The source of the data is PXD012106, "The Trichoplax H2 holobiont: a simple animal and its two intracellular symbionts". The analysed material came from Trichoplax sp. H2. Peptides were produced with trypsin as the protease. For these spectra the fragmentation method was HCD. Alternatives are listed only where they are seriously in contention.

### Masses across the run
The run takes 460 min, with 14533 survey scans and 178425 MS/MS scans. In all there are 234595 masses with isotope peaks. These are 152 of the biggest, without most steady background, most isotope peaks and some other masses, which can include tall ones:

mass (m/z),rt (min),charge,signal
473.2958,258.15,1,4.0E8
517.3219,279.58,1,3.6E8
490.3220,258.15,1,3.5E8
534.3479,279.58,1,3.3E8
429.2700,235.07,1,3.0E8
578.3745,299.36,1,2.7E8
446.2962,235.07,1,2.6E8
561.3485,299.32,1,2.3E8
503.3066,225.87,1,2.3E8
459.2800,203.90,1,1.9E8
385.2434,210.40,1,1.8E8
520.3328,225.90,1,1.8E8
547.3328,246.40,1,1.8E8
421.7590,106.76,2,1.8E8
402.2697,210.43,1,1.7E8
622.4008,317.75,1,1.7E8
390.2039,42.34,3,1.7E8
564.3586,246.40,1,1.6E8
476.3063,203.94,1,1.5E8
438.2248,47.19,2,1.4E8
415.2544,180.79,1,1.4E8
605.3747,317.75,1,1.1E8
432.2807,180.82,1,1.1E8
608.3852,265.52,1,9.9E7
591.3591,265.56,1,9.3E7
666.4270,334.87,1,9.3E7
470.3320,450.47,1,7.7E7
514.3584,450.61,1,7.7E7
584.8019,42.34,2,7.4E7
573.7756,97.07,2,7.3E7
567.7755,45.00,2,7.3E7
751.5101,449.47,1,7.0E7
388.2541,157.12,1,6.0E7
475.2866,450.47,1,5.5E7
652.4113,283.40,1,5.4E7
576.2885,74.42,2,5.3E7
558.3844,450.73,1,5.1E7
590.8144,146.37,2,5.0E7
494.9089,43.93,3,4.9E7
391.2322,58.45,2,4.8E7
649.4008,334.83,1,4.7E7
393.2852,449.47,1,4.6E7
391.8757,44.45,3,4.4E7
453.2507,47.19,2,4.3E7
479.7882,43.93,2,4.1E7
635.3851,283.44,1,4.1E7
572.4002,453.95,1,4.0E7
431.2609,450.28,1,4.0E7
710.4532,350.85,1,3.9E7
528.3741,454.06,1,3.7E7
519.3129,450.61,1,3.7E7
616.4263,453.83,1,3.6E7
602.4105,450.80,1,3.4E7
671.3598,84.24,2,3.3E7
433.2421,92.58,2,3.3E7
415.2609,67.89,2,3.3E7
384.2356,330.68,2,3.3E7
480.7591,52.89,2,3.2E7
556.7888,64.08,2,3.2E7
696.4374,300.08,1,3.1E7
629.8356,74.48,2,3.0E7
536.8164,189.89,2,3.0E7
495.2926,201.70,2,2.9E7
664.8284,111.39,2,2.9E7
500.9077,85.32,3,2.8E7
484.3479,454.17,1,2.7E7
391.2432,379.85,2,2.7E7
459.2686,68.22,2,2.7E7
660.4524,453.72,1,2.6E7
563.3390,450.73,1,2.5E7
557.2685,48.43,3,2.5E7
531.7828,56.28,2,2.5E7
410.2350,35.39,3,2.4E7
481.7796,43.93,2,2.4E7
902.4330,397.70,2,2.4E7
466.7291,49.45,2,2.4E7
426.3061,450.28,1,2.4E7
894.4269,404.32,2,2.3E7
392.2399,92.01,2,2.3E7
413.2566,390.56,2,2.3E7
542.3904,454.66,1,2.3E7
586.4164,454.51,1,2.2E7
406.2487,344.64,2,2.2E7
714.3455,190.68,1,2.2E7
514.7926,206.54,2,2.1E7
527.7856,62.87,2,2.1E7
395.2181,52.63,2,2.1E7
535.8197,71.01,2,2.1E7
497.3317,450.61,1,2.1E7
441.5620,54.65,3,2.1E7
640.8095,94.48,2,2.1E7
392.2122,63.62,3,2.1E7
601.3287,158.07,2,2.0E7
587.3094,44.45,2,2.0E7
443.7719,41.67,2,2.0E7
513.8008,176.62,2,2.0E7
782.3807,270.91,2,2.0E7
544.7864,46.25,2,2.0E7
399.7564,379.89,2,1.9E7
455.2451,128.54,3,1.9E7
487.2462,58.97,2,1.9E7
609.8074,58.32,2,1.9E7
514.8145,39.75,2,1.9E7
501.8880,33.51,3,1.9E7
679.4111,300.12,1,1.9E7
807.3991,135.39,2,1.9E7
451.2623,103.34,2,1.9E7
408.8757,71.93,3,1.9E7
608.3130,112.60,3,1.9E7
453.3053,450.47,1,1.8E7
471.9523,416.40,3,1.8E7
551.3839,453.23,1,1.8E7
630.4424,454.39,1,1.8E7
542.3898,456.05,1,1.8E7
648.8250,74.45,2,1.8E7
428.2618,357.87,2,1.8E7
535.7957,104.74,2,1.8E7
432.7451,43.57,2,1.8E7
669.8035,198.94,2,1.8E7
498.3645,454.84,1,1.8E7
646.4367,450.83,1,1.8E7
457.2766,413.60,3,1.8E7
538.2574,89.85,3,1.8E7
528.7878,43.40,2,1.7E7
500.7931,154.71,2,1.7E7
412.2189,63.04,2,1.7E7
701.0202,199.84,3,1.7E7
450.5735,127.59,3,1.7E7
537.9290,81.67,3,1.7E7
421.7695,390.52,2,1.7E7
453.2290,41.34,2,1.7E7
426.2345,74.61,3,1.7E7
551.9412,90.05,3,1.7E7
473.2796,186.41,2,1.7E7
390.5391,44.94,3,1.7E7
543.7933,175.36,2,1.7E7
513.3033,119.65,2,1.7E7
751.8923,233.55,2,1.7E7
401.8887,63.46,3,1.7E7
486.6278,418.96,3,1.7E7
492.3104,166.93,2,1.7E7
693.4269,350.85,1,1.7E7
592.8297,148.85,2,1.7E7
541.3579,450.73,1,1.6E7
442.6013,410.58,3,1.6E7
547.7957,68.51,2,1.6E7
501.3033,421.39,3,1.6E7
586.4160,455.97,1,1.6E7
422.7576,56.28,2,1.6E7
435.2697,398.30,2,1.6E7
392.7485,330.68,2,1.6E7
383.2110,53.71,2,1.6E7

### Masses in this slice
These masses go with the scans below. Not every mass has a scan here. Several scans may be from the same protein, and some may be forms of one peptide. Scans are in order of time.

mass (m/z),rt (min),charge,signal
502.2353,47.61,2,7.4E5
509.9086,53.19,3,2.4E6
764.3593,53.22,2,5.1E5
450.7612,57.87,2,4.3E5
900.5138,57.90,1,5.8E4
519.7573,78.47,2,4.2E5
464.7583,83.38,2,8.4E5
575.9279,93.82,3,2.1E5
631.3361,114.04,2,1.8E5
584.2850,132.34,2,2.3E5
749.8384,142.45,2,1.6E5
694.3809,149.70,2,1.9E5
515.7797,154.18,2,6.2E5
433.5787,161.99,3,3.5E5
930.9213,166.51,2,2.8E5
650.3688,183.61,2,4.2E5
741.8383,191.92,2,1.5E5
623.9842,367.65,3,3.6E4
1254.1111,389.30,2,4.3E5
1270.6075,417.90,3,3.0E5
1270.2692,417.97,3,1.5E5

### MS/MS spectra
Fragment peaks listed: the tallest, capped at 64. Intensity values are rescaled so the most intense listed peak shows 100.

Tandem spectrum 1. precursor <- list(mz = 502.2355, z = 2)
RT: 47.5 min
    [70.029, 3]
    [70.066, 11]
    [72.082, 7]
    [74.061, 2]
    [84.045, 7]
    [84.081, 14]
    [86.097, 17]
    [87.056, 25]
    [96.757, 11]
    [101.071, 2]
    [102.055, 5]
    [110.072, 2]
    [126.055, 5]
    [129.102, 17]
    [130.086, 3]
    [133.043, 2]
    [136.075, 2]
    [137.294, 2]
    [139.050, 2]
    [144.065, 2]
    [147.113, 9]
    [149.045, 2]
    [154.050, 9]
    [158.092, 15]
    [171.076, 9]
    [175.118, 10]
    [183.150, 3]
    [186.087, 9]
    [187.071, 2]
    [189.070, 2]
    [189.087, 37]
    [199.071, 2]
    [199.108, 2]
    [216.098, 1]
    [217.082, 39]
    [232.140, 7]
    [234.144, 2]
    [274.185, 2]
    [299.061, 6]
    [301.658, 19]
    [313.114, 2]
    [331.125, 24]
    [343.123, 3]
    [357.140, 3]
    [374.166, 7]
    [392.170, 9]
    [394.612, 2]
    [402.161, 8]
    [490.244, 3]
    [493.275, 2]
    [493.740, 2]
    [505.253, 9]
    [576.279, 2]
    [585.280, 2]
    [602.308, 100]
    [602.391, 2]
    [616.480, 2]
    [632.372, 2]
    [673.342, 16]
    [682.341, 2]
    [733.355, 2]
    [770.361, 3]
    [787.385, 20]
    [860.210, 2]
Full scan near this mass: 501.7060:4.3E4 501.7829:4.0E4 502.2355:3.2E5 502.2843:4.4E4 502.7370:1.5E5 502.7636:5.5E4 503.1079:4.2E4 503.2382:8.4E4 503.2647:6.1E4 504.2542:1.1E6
Call: SENAPIC(cam)GR (0.99)
Annotation: 602.31 (y5); 217.08 (b2); 189.09 (a2); 87.06 (imm N); 331.13 (b3); 787.39 (y7); 301.66 (y5^2+); 86.10 (imm L/I); 673.34 (y6); 158.09 (y1-17); 70.07 (imm P); 175.12 (y1); 505.25 (y4); 186.09 (internal NA); 392.17 (y3); 402.16 (b4); 84.05 (imm E-18); 374.17 (a4); 232.14 (y2); 102.06 (imm E); 770.36 (y7-17); 133.04 (imm C(cam)); 585.28 (y5-17); 313.11 (b3-18); 199.07 (b2-18)

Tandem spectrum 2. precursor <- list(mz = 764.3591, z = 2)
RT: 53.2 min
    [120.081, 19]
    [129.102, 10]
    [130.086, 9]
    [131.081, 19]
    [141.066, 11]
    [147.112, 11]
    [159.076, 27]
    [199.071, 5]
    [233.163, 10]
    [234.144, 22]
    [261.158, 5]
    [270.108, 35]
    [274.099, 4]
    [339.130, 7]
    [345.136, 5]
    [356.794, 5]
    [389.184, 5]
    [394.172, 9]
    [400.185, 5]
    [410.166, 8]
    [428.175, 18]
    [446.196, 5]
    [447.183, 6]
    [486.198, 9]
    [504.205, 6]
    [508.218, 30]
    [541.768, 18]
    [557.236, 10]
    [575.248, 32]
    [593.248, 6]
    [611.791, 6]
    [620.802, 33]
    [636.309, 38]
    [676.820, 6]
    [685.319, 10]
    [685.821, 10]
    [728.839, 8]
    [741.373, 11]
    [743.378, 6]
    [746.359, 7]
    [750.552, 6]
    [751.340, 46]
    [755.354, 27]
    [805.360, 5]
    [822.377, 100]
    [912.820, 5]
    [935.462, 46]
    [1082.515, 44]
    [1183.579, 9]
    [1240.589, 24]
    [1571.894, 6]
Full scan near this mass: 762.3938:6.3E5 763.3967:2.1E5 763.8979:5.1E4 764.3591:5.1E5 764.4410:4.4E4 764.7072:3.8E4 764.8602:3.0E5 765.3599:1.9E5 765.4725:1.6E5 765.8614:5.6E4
Call: ASEGTFIADKNC(cam)SK (0.99)
Annotation: 822.38 (y7); 751.34 (y6); 935.46 (y8); 1082.52 (y9); 636.31 (y5); 270.11 (b3-18); 620.80 (y11^2+); 575.25 (b6-18); 508.22 (y4); 755.35 (p-18^2+); 159.08 (b2); 1240.59 (y11); 234.14 (y2); 131.08 (a2); 120.08 (imm F); 428.18 (b5-18); 541.77 (y9^2+); 141.07 (b2-18); 147.11 (y1); 685.82 (y12^2+ isotope); 685.32 (y12^2+); 129.10 (y1-18); 233.16 (internal FI-28); 1183.58 (y10); 130.09 (y1-17); 394.17 (y3); 728.84 (y13^2+); 676.82 (y12-17^2+); 593.25 (b6); 611.79 (y11-18^2+); 805.36 (y7-17); 446.20 (b5); 261.16 (internal FI); 345.14 (b4)

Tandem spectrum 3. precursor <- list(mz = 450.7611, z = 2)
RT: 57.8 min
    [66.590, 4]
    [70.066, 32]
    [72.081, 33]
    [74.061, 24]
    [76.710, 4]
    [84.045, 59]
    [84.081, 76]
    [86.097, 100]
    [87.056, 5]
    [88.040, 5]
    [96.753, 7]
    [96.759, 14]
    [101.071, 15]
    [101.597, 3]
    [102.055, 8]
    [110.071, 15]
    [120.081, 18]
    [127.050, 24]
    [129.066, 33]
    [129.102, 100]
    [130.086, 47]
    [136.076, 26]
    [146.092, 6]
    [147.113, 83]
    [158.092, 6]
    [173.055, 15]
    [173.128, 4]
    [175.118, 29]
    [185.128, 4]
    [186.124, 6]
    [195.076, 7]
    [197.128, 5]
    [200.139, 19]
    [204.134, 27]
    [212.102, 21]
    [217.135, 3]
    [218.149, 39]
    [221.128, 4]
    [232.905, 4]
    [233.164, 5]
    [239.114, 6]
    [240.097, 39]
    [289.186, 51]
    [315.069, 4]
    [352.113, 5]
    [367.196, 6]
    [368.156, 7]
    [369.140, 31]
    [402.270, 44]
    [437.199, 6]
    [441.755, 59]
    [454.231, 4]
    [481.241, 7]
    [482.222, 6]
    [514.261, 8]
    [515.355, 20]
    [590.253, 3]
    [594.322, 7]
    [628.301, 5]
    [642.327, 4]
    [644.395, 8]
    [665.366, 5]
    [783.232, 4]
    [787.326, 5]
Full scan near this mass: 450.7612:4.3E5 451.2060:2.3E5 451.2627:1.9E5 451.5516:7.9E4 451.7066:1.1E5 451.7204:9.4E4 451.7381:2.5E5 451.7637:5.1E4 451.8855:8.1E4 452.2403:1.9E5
Call: QQEIIAAK (0.99)
Annotation: 129.10 (y1-18); 86.10 (imm L/I); 147.11 (y1); 84.08 (imm K-17); 84.05 (imm E-18); 441.76 (p-18^2+); 289.19 (y3); 130.09 (y1-17); 402.27 (y4); 240.10 (b2-17); 218.15 (y2); 369.14 (b3-17); 515.36 (y5); 200.14 (y2-18); 101.07 (a1); 102.06 (imm E); 644.40 (y6); 368.16 (b3-18); 481.24 (b4-18); 594.32 (b5-18); 482.22 (b4-17); 239.11 (b2-18); 665.37 (b6-18); 185.13 (internal IA)

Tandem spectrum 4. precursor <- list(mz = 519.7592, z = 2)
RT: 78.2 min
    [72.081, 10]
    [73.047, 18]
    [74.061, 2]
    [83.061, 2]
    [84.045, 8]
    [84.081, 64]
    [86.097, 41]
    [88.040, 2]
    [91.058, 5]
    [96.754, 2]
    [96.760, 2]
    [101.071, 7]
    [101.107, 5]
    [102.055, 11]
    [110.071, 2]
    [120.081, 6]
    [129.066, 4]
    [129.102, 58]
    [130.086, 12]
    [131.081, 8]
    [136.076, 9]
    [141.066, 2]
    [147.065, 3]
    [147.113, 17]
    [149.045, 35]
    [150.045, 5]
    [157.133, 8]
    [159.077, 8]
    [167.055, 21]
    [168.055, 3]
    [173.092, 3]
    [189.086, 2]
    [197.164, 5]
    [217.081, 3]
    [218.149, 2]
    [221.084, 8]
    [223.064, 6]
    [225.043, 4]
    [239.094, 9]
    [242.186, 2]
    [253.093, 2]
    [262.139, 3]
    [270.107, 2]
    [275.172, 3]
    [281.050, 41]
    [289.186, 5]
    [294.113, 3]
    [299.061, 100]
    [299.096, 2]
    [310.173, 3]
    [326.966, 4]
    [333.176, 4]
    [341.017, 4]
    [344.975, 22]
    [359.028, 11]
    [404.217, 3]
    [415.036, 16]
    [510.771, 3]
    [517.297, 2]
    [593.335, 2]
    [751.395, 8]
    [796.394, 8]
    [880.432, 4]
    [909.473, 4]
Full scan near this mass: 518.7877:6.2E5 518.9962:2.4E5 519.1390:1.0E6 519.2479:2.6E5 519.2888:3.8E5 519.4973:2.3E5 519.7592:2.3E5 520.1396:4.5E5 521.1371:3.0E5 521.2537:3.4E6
Compared with scan 2, this peptide measures about 489.20 Da lighter. Recurring here: that scan's b2 and y1. Shifted by that mass: scan 2's y6 to 262.14 (y2 here), y7 to 333.18 (y3 here), y11 to 751.40 (y7 here).
Call: ASEGTFIADK (0.99)
Annotation: 84.08 (imm K-17); 129.10 (y1-18); 86.10 (imm L/I); 147.11 (y1); 130.09 (y1-17); 102.06 (imm E); 159.08 (b2); 131.08 (a2); 751.40 (y7); 84.05 (imm E-18); 120.08 (imm F); 101.11 (imm K); 333.18 (y3); 880.43 (y8); 262.14 (y2); 141.07 (b2-18); 74.06 (imm T); 270.11 (b3-18); 88.04 (imm D); 593.34 (y5)

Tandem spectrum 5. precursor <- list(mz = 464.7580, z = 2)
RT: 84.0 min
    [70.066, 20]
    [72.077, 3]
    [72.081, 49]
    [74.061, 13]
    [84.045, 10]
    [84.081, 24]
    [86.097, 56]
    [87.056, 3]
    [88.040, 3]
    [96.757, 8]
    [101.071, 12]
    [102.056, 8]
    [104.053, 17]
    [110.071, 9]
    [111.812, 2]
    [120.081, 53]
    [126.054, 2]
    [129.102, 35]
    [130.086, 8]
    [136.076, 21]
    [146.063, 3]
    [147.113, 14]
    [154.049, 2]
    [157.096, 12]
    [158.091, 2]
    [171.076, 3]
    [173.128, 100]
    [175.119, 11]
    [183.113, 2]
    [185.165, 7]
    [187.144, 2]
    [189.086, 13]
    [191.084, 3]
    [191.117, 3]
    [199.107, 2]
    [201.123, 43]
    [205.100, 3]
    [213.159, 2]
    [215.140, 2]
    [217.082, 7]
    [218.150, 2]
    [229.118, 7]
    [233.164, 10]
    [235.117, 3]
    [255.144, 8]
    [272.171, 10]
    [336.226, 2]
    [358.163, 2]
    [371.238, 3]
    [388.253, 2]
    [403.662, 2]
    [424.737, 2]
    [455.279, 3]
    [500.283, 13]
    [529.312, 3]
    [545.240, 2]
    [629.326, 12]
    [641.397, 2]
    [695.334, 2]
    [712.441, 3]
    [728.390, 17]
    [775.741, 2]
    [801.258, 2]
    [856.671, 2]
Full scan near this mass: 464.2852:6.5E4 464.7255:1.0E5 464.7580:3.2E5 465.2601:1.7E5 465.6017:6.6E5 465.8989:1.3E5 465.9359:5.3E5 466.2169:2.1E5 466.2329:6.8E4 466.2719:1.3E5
Call: TVVEEVPR (0.99)
Annotation: 173.13 (a2); 72.08 (imm V); 201.12 (b2); 70.07 (imm P); 728.39 (y6); 500.28 (y4); 74.06 (a1); 629.33 (y5); 175.12 (y1); 84.05 (imm E-18); 272.17 (y2); 102.06 (imm E); 255.14 (y2-17); 229.12 (internal VE); 371.24 (y3); 158.09 (y1-17); 358.16 (internal VEE); 183.11 (b2-18)

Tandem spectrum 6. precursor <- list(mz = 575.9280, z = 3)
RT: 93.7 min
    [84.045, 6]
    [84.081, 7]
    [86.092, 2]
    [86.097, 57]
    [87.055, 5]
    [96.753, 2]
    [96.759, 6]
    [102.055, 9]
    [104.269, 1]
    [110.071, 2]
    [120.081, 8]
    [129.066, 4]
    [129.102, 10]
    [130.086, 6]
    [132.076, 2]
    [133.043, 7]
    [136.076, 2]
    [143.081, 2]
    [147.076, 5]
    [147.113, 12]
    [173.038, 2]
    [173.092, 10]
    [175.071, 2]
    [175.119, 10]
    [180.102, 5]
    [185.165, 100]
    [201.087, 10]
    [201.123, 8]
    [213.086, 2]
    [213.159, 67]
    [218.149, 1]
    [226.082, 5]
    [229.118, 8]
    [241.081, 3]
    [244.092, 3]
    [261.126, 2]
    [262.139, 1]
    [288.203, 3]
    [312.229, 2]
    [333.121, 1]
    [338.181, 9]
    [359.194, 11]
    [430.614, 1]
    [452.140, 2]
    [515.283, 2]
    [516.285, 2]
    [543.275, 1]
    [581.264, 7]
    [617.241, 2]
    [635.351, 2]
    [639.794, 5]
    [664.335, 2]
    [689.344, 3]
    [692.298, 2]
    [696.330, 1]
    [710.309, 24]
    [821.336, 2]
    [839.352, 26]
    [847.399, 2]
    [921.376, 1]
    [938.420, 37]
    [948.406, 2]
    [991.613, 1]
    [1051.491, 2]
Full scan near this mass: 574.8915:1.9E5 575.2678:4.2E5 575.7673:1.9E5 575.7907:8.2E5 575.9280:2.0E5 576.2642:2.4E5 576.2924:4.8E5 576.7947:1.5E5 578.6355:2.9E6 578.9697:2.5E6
Call: SSC(cam)ITC(cam)AVHGNFSGTK (0.90)
Annotation: 86.10 (imm L/I); 147.11 (y1); 129.10 (y1-18); 120.08 (imm F); 84.08 (imm K-17); 133.04 (imm C(cam)); 130.09 (y1-17); 147.08 (a2); 87.06 (imm N); 639.79 (y12^2+); 175.07 (b2); 847.40 (y8); 110.07 (imm H); 696.33 (y13^2+)

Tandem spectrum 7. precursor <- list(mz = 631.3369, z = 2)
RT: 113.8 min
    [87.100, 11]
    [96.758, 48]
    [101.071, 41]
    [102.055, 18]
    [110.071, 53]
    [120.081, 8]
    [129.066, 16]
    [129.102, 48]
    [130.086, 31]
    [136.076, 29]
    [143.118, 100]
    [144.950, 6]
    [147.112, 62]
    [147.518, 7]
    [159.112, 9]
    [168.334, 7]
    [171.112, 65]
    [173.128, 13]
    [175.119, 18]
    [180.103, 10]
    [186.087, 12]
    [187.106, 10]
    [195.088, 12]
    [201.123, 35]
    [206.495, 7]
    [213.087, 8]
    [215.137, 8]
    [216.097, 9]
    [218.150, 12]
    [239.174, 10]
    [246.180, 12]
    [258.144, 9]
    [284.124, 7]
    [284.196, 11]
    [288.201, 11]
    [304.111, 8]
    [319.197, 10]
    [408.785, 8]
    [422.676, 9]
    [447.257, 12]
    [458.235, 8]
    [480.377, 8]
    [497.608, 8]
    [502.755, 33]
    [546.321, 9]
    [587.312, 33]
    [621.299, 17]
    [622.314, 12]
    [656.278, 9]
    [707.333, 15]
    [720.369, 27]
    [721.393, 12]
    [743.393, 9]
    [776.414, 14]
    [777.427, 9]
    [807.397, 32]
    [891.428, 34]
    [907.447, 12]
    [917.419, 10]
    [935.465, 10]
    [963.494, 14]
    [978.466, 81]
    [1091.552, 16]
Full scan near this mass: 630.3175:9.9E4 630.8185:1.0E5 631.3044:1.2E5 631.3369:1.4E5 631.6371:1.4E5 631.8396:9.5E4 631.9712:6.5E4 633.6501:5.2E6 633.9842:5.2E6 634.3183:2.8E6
Call: GIISDTEVQTAK (0.99)
Annotation: 143.12 (a2); 978.47 (y9); 171.11 (b2); 147.11 (y1); 129.10 (y1-18); 101.07 (imm Q); 201.12 (y2-17); 891.43 (y8); 130.09 (y1-17); 102.06 (imm E); 1091.55 (y10); 776.41 (y7); 218.15 (y2); 447.26 (y4); 284.20 (b3); 319.20 (y3); 546.32 (y5); 304.11 (internal SDT)

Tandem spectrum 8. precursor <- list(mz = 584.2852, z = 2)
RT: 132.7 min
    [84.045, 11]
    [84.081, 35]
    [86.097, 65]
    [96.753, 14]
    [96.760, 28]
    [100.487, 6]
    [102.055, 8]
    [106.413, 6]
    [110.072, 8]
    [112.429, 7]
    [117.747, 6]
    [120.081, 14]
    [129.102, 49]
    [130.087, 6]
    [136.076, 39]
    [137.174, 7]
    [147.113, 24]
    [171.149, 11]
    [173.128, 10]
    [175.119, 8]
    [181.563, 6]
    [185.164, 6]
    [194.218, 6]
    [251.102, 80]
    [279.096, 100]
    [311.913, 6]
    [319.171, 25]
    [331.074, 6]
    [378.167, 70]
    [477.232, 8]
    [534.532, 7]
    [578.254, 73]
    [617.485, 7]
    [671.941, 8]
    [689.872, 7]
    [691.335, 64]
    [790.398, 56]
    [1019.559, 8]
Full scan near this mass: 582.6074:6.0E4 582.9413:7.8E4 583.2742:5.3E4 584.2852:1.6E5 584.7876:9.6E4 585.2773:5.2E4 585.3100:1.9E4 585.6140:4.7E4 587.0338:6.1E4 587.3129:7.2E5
Call: DYVVIGSDSGR (0.99)
Annotation: 279.10 (b2); 251.10 (a2); 578.25 (y6); 378.17 (b3); 86.10 (imm L/I); 691.34 (y7); 790.40 (y8); 136.08 (imm Y); 319.17 (y3); 477.23 (b4); 175.12 (y1)

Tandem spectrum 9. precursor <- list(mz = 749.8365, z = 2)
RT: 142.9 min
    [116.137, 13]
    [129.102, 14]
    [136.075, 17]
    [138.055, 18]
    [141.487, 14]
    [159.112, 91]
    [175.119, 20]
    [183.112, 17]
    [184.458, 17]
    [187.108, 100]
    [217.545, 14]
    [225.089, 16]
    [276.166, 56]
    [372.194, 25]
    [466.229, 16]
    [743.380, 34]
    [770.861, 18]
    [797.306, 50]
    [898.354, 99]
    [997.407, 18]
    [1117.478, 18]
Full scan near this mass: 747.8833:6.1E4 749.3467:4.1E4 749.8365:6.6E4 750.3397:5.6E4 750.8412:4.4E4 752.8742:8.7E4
Call: SVLDSVTGDM(ox)SDTR (0.90)
Annotation: 187.11 (b2); 898.35 (y8); 159.11 (a2); 276.17 (y2); 797.31 (y7); 175.12 (y1); 997.41 (y9)

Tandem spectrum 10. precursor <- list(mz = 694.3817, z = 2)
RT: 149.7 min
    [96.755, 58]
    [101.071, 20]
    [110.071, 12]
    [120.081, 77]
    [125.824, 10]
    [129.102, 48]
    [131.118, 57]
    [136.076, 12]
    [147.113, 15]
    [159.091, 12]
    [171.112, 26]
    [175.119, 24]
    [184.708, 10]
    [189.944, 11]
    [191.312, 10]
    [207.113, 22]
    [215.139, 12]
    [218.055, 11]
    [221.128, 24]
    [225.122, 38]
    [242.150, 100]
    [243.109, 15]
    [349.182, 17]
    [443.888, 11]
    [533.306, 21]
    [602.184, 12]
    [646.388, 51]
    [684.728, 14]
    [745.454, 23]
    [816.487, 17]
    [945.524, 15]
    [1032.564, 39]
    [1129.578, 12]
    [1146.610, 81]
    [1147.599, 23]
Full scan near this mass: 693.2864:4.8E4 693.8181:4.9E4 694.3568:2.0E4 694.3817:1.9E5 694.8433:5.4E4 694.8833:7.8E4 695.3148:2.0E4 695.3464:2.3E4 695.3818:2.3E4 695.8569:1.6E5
Call: IQNSEAVLAISSR (0.99)
Annotation: 242.15 (b2); 1146.61 (y11); 646.39 (y6); 1032.56 (y10); 225.12 (b2-17); 171.11 (internal AV); 175.12 (y1); 745.45 (y7); 533.31 (y5); 101.07 (imm Q); 816.49 (y8); 349.18 (y3); 243.11 (internal QN); 945.52 (y9); 1129.58 (y11-17)

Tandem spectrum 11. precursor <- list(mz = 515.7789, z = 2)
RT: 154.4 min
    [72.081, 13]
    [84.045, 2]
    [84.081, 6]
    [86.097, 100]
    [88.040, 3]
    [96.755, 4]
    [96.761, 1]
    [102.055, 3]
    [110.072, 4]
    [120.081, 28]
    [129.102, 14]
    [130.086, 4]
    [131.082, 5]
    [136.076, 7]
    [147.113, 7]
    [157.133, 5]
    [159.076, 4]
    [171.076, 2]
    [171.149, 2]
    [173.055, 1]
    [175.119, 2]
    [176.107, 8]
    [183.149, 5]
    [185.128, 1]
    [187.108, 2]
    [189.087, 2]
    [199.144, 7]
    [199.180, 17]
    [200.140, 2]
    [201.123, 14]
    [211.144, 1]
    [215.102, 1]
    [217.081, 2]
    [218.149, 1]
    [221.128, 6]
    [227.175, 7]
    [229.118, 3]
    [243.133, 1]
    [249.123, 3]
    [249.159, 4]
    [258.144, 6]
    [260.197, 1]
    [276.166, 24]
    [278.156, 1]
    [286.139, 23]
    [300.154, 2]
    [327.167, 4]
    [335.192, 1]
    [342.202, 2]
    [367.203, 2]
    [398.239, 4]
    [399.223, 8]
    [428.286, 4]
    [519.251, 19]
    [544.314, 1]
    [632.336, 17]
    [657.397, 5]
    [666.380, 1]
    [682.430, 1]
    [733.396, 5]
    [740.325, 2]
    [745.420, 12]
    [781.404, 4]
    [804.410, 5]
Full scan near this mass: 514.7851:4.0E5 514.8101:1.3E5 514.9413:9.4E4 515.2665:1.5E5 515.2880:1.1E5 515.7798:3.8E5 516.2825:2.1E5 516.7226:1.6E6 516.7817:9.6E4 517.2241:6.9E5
Call: DGIILGADTR (0.99)
Annotation: 86.10 (imm L/I); 276.17 (y2); 286.14 (b3); 519.25 (y5); 199.18 (internal II-28); 632.34 (y6); 745.42 (y7); 399.22 (b4); 227.18 (internal II); 258.14 (a3); 88.04 (a1); 175.12 (y1); 217.08 (internal DT); 189.09 (internal DT-28); 173.06 (b2)

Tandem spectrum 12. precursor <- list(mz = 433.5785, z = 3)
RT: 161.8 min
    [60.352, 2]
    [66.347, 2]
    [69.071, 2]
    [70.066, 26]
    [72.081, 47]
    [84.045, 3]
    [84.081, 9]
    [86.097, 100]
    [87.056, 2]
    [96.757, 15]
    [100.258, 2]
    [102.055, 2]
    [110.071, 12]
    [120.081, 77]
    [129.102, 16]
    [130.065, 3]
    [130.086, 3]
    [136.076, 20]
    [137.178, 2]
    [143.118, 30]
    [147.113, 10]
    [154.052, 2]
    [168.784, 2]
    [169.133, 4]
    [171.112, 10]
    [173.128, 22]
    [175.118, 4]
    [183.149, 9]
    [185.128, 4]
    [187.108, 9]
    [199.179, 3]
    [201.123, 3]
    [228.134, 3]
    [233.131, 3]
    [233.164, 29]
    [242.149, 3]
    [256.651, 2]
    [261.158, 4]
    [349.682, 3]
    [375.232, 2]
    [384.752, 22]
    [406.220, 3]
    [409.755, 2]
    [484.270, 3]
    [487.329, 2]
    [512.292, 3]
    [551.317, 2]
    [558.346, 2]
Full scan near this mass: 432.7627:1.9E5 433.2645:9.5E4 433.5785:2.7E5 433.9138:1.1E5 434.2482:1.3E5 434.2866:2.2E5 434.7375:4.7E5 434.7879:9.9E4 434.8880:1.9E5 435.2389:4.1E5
Call: FLAVGLADHTVR (0.99)
Annotation: 86.10 (imm L/I); 120.08 (imm F); 72.08 (imm V); 143.12 (internal AV-28); 233.16 (a2); 173.13 (internal TV-28); 110.07 (imm H); 171.11 (internal AV); 261.16 (b2); 175.12 (y1); 185.13 (internal LA); 406.22 (y7^2+); 228.13 (internal AVG); 484.27 (y9^2+); 201.12 (internal TV); 512.29 (y4); 242.15 (internal GLA); 349.68 (y6^2+); 375.23 (y3); 256.65 (y4^2+)

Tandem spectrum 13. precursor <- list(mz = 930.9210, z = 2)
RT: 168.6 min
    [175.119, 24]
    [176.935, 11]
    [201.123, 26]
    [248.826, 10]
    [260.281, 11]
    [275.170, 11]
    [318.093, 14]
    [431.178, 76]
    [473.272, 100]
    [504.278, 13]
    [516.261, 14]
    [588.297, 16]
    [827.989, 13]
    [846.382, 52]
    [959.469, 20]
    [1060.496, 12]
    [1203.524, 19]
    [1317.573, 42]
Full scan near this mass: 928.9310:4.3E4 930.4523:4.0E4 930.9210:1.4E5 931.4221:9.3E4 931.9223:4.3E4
Call: LSDDINDEIEEDPTGAK (0.99)
Annotation: 473.27 (y5); 431.18 (b4); 846.38 (y8); 1317.57 (y12); 201.12 (b2); 959.47 (y9); 1203.52 (y11); 588.30 (y6); 318.09 (internal SDD); 275.17 (y3)

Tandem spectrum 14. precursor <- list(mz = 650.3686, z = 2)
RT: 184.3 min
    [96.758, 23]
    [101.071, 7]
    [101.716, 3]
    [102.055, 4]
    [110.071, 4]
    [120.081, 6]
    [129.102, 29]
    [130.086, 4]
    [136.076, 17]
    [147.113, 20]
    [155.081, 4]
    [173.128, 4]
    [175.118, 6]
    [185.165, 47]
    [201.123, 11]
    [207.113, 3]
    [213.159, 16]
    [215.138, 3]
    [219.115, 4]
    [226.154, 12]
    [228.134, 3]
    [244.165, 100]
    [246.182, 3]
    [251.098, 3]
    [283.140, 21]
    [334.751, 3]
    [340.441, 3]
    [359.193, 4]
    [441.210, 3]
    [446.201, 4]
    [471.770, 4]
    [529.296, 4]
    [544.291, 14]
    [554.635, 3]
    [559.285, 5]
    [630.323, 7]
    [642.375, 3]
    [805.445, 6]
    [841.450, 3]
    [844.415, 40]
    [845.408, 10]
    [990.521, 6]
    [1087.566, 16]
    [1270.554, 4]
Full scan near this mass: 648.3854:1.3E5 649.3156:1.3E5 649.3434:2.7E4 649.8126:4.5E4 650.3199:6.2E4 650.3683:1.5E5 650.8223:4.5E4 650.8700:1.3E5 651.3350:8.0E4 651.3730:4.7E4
Call: IVPGQYLAVDPK (0.99)
Annotation: 244.17 (y2); 185.17 (a2); 129.10 (y1-18); 283.14 (internal PGQ); 147.11 (y1); 136.08 (imm Y); 1087.57 (y10); 213.16 (b2); 544.29 (y10^2+); 226.15 (y2-18); 101.07 (imm Q); 630.32 (internal PGQYLA); 805.45 (y7); 990.52 (y9); 559.29 (internal PGQYL); 155.08 (internal PG); 529.30 (y5); 446.20 (internal PGQY); 359.19 (y3); 130.09 (y1-17); 642.38 (y6)

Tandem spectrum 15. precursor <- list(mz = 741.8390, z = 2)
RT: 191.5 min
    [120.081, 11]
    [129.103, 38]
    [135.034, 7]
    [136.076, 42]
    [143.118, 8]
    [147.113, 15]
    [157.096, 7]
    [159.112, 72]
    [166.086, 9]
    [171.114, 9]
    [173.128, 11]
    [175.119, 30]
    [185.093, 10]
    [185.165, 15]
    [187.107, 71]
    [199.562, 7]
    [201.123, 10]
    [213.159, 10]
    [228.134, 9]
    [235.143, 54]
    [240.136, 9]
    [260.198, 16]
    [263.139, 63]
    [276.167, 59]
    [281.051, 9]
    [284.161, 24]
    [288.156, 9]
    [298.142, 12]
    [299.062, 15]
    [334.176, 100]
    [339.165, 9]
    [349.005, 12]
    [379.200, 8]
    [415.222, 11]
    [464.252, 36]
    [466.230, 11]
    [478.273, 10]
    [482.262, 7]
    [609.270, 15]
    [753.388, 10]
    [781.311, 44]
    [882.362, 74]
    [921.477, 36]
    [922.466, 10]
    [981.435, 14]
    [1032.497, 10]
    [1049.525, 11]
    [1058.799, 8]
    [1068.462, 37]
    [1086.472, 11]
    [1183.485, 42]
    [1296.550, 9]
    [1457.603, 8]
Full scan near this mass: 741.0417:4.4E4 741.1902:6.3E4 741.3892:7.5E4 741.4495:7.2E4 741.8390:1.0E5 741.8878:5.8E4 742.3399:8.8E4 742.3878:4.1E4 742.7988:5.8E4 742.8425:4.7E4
Compared with scan 9, this peptide measures about 15.99 Da lighter. Recurring here: that scan's b2, y1 and y2. Shifted by that mass: scan 9's y7 to 781.31, y8 to 882.36.
Call: SVLDSVTGDMSDTR (0.99)
Annotation: 882.36 (y8); 159.11 (a2); 187.11 (b2); 276.17 (y2); 781.31 (y7); 1183.49 (y11); 1068.46 (y10); 175.12 (y1); 609.27 (y5); 981.44 (y9); 415.22 (b4); 1296.55 (y12); 288.16 (internal SVT)

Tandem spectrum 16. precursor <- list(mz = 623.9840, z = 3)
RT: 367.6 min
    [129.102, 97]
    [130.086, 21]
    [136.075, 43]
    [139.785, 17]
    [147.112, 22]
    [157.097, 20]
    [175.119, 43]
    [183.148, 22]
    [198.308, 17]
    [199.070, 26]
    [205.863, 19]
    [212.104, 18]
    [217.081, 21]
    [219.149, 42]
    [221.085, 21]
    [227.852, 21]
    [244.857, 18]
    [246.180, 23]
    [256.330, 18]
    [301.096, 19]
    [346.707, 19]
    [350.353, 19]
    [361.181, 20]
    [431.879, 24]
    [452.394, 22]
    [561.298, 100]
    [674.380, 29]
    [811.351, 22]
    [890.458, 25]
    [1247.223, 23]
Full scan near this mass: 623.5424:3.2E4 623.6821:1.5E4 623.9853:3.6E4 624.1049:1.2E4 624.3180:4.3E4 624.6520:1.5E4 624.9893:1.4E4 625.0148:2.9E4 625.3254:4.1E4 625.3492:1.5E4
Call: unknown

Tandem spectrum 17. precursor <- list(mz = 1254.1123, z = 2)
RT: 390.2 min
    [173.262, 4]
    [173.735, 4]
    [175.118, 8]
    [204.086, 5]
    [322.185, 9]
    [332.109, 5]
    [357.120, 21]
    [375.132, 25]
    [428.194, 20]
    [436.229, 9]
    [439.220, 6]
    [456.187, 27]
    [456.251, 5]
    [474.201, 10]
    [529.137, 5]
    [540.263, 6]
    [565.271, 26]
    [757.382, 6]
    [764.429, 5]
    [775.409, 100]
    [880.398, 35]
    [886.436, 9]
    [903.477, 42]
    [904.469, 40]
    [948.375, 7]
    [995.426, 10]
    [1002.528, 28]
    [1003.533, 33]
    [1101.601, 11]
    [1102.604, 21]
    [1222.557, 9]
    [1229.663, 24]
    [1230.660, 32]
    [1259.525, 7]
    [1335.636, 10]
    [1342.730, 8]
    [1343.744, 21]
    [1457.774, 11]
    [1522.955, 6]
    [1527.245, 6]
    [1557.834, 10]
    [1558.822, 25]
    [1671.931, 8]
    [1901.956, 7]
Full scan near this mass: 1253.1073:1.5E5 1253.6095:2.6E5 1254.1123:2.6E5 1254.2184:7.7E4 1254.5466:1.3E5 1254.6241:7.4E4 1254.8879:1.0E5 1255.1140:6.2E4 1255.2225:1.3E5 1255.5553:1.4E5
Call: not identified
Some peaks fit a peptide that may have been co-isolated: M(ox)KEESDIM(ox)EQMYGSYIDETILNLDPNETYEK, 3+, precursor 1254.22. Ions: 439.22 (y3); 540.26 (y4); 995.43 (y8); 1222.56 (y10); 1335.64 (y11)

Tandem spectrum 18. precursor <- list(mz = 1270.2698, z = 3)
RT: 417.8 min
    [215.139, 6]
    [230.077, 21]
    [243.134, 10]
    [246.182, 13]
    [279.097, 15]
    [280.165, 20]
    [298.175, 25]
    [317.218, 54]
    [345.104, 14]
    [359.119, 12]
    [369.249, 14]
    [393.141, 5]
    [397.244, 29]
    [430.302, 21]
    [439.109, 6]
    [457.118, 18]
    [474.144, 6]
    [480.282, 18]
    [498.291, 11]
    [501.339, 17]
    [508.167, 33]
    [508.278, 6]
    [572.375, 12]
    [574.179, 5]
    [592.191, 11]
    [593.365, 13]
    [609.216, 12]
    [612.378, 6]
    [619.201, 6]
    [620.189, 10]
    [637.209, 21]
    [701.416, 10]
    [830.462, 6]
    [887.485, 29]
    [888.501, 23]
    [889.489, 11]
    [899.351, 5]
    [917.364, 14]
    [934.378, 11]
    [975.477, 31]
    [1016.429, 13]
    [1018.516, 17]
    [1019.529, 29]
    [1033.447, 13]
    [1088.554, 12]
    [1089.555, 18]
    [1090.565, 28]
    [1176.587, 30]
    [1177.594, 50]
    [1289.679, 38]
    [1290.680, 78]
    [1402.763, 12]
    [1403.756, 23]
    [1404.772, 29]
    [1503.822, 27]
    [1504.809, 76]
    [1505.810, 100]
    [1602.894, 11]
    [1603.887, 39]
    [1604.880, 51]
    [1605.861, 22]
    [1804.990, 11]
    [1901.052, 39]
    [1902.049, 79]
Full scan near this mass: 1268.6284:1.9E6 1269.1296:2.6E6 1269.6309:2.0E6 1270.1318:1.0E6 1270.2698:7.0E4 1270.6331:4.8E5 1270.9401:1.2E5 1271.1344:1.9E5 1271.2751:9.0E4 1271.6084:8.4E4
Call: EIIESAGDEEAELAKEVAESFMNEVLPATEFGEPK (0.60); else something else (0.40)
Annotation: 975.48 (y9); 1176.59 (y21^2+); 1088.55 (y10); 243.13 (b2); 215.14 (a2)

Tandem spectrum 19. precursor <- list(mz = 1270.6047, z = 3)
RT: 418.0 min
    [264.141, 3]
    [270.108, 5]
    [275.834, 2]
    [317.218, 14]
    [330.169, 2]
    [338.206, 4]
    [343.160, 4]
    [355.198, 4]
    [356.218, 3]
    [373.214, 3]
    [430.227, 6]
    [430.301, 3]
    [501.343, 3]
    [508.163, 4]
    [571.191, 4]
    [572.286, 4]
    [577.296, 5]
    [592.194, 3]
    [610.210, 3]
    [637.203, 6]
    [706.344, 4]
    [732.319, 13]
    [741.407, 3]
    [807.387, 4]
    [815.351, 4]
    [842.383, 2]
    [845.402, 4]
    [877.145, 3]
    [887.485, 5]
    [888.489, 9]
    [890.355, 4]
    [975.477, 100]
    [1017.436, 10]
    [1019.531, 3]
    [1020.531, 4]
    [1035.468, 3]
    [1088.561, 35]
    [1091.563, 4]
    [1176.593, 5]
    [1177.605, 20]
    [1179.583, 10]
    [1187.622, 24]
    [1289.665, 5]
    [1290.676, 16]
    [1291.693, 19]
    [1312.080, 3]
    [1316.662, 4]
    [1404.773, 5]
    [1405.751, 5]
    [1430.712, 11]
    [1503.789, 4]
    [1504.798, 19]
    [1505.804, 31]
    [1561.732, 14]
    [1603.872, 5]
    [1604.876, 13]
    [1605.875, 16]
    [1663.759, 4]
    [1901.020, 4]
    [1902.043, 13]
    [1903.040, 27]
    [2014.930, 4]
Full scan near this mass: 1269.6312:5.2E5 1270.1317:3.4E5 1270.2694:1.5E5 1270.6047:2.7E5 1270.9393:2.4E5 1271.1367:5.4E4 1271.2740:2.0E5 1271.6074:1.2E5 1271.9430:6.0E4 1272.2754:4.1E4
Call: EIIESAGDEEAELAKEVAESFMNEVLPATEFGEPK selected as M+1 (0.90)
Annotation: 975.48 (y9); 1088.56 (y10); 1187.62 (y11); 1561.73 (y14); 1430.71 (y13); 430.23 (y4); 577.30 (y5); 1176.59 (y21^2+); 355.20 (y3-18); 706.34 (y6); 1316.66 (y12); 807.39 (y7); 338.21 (b3-18); 343.16 (internal NEV); 572.29 (b5); 356.22 (b3); 373.21 (y3)

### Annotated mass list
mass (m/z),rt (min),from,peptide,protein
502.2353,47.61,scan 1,SENAPIC(cam)GR,Splicing factor 3B subunit 3 (B3RJF1)
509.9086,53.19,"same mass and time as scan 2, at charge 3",ASEGTFIADKNC(cam)SK,Proteasome subunit beta (B3RNU6)
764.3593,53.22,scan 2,ASEGTFIADKNC(cam)SK,Proteasome subunit beta (B3RNU6)
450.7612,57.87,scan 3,QQEIIAAK,Splicing factor 3B subunit 3 (B3RJF1)
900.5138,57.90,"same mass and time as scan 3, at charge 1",QQEIIAAK,Splicing factor 3B subunit 3 (B3RJF1)
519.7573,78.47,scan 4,ASEGTFIADK,Proteasome subunit beta (B3RNU6)
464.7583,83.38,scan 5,TVVEEVPR,Splicing factor 3B subunit 3 (B3RJF1)
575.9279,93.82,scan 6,SSC(cam)ITC(cam)AVHGNFSGTK,Splicing factor 3B subunit 3 (B3RJF1)
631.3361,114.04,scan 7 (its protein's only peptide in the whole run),GIISDTEVQTAK,PGAP2-interacting protein (B3S704) (rests on one peptide)
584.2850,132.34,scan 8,DYVVIGSDSGR,Splicing factor 3B subunit 3 (B3RJF1)
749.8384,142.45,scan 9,SVLDSVTGDM(ox)SDTR,Splicing factor 3B subunit 3 (B3RJF1)
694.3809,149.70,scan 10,IQNSEAVLAISSR,Splicing factor 3B subunit 3 (B3RJF1)
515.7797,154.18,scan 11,DGIILGADTR,Proteasome subunit beta (B3RNU6)
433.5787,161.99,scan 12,FLAVGLADHTVR,Splicing factor 3B subunit 3 (B3RJF1)
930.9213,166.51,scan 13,LSDDINDEIEEDPTGAK,Splicing factor 3B subunit 3 (B3RJF1)
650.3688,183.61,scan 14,IVPGQYLAVDPK,Splicing factor 3B subunit 3 (B3RJF1)
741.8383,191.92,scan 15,SVLDSVTGDMSDTR,Splicing factor 3B subunit 3 (B3RJF1)
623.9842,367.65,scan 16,unknown,-
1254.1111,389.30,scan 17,unknown,-
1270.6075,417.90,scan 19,EIIESAGDEEAELAKEVAESFMNEVLPATEFGEPK selected as M+1,Splicing factor 3B subunit 3 (B3RJF1)
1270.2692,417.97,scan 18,EIIESAGDEEAELAKEVAESFMNEVLPATEFGEPK (uncertain),"Splicing factor 3B subunit 3 (B3RJF1), if the peptide is right"

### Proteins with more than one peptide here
- Scans 1, 3, 5, 6, 8, 9, 10, 12, 13, 14, 15 and 19: 11 peptides of Splicing factor 3B subunit 3 (TRIADDRAFT_49802, B3RJF1, Trichoplax adhaerens). These scans cover residues 11-34, 76-86, 115-126, 604-615, 675-688, 704-716, 820-854, 934-941, 1049-1065 and 1141-1149 of its 1208 residues. Scan 18 may belong here too.
- Scans 2, 4 and 11: 3 peptides of Proteasome subunit beta (TRIADDRAFT_21588, B3RNU6, Trichoplax adhaerens). These scans cover residues 26-49 of its 229 residues.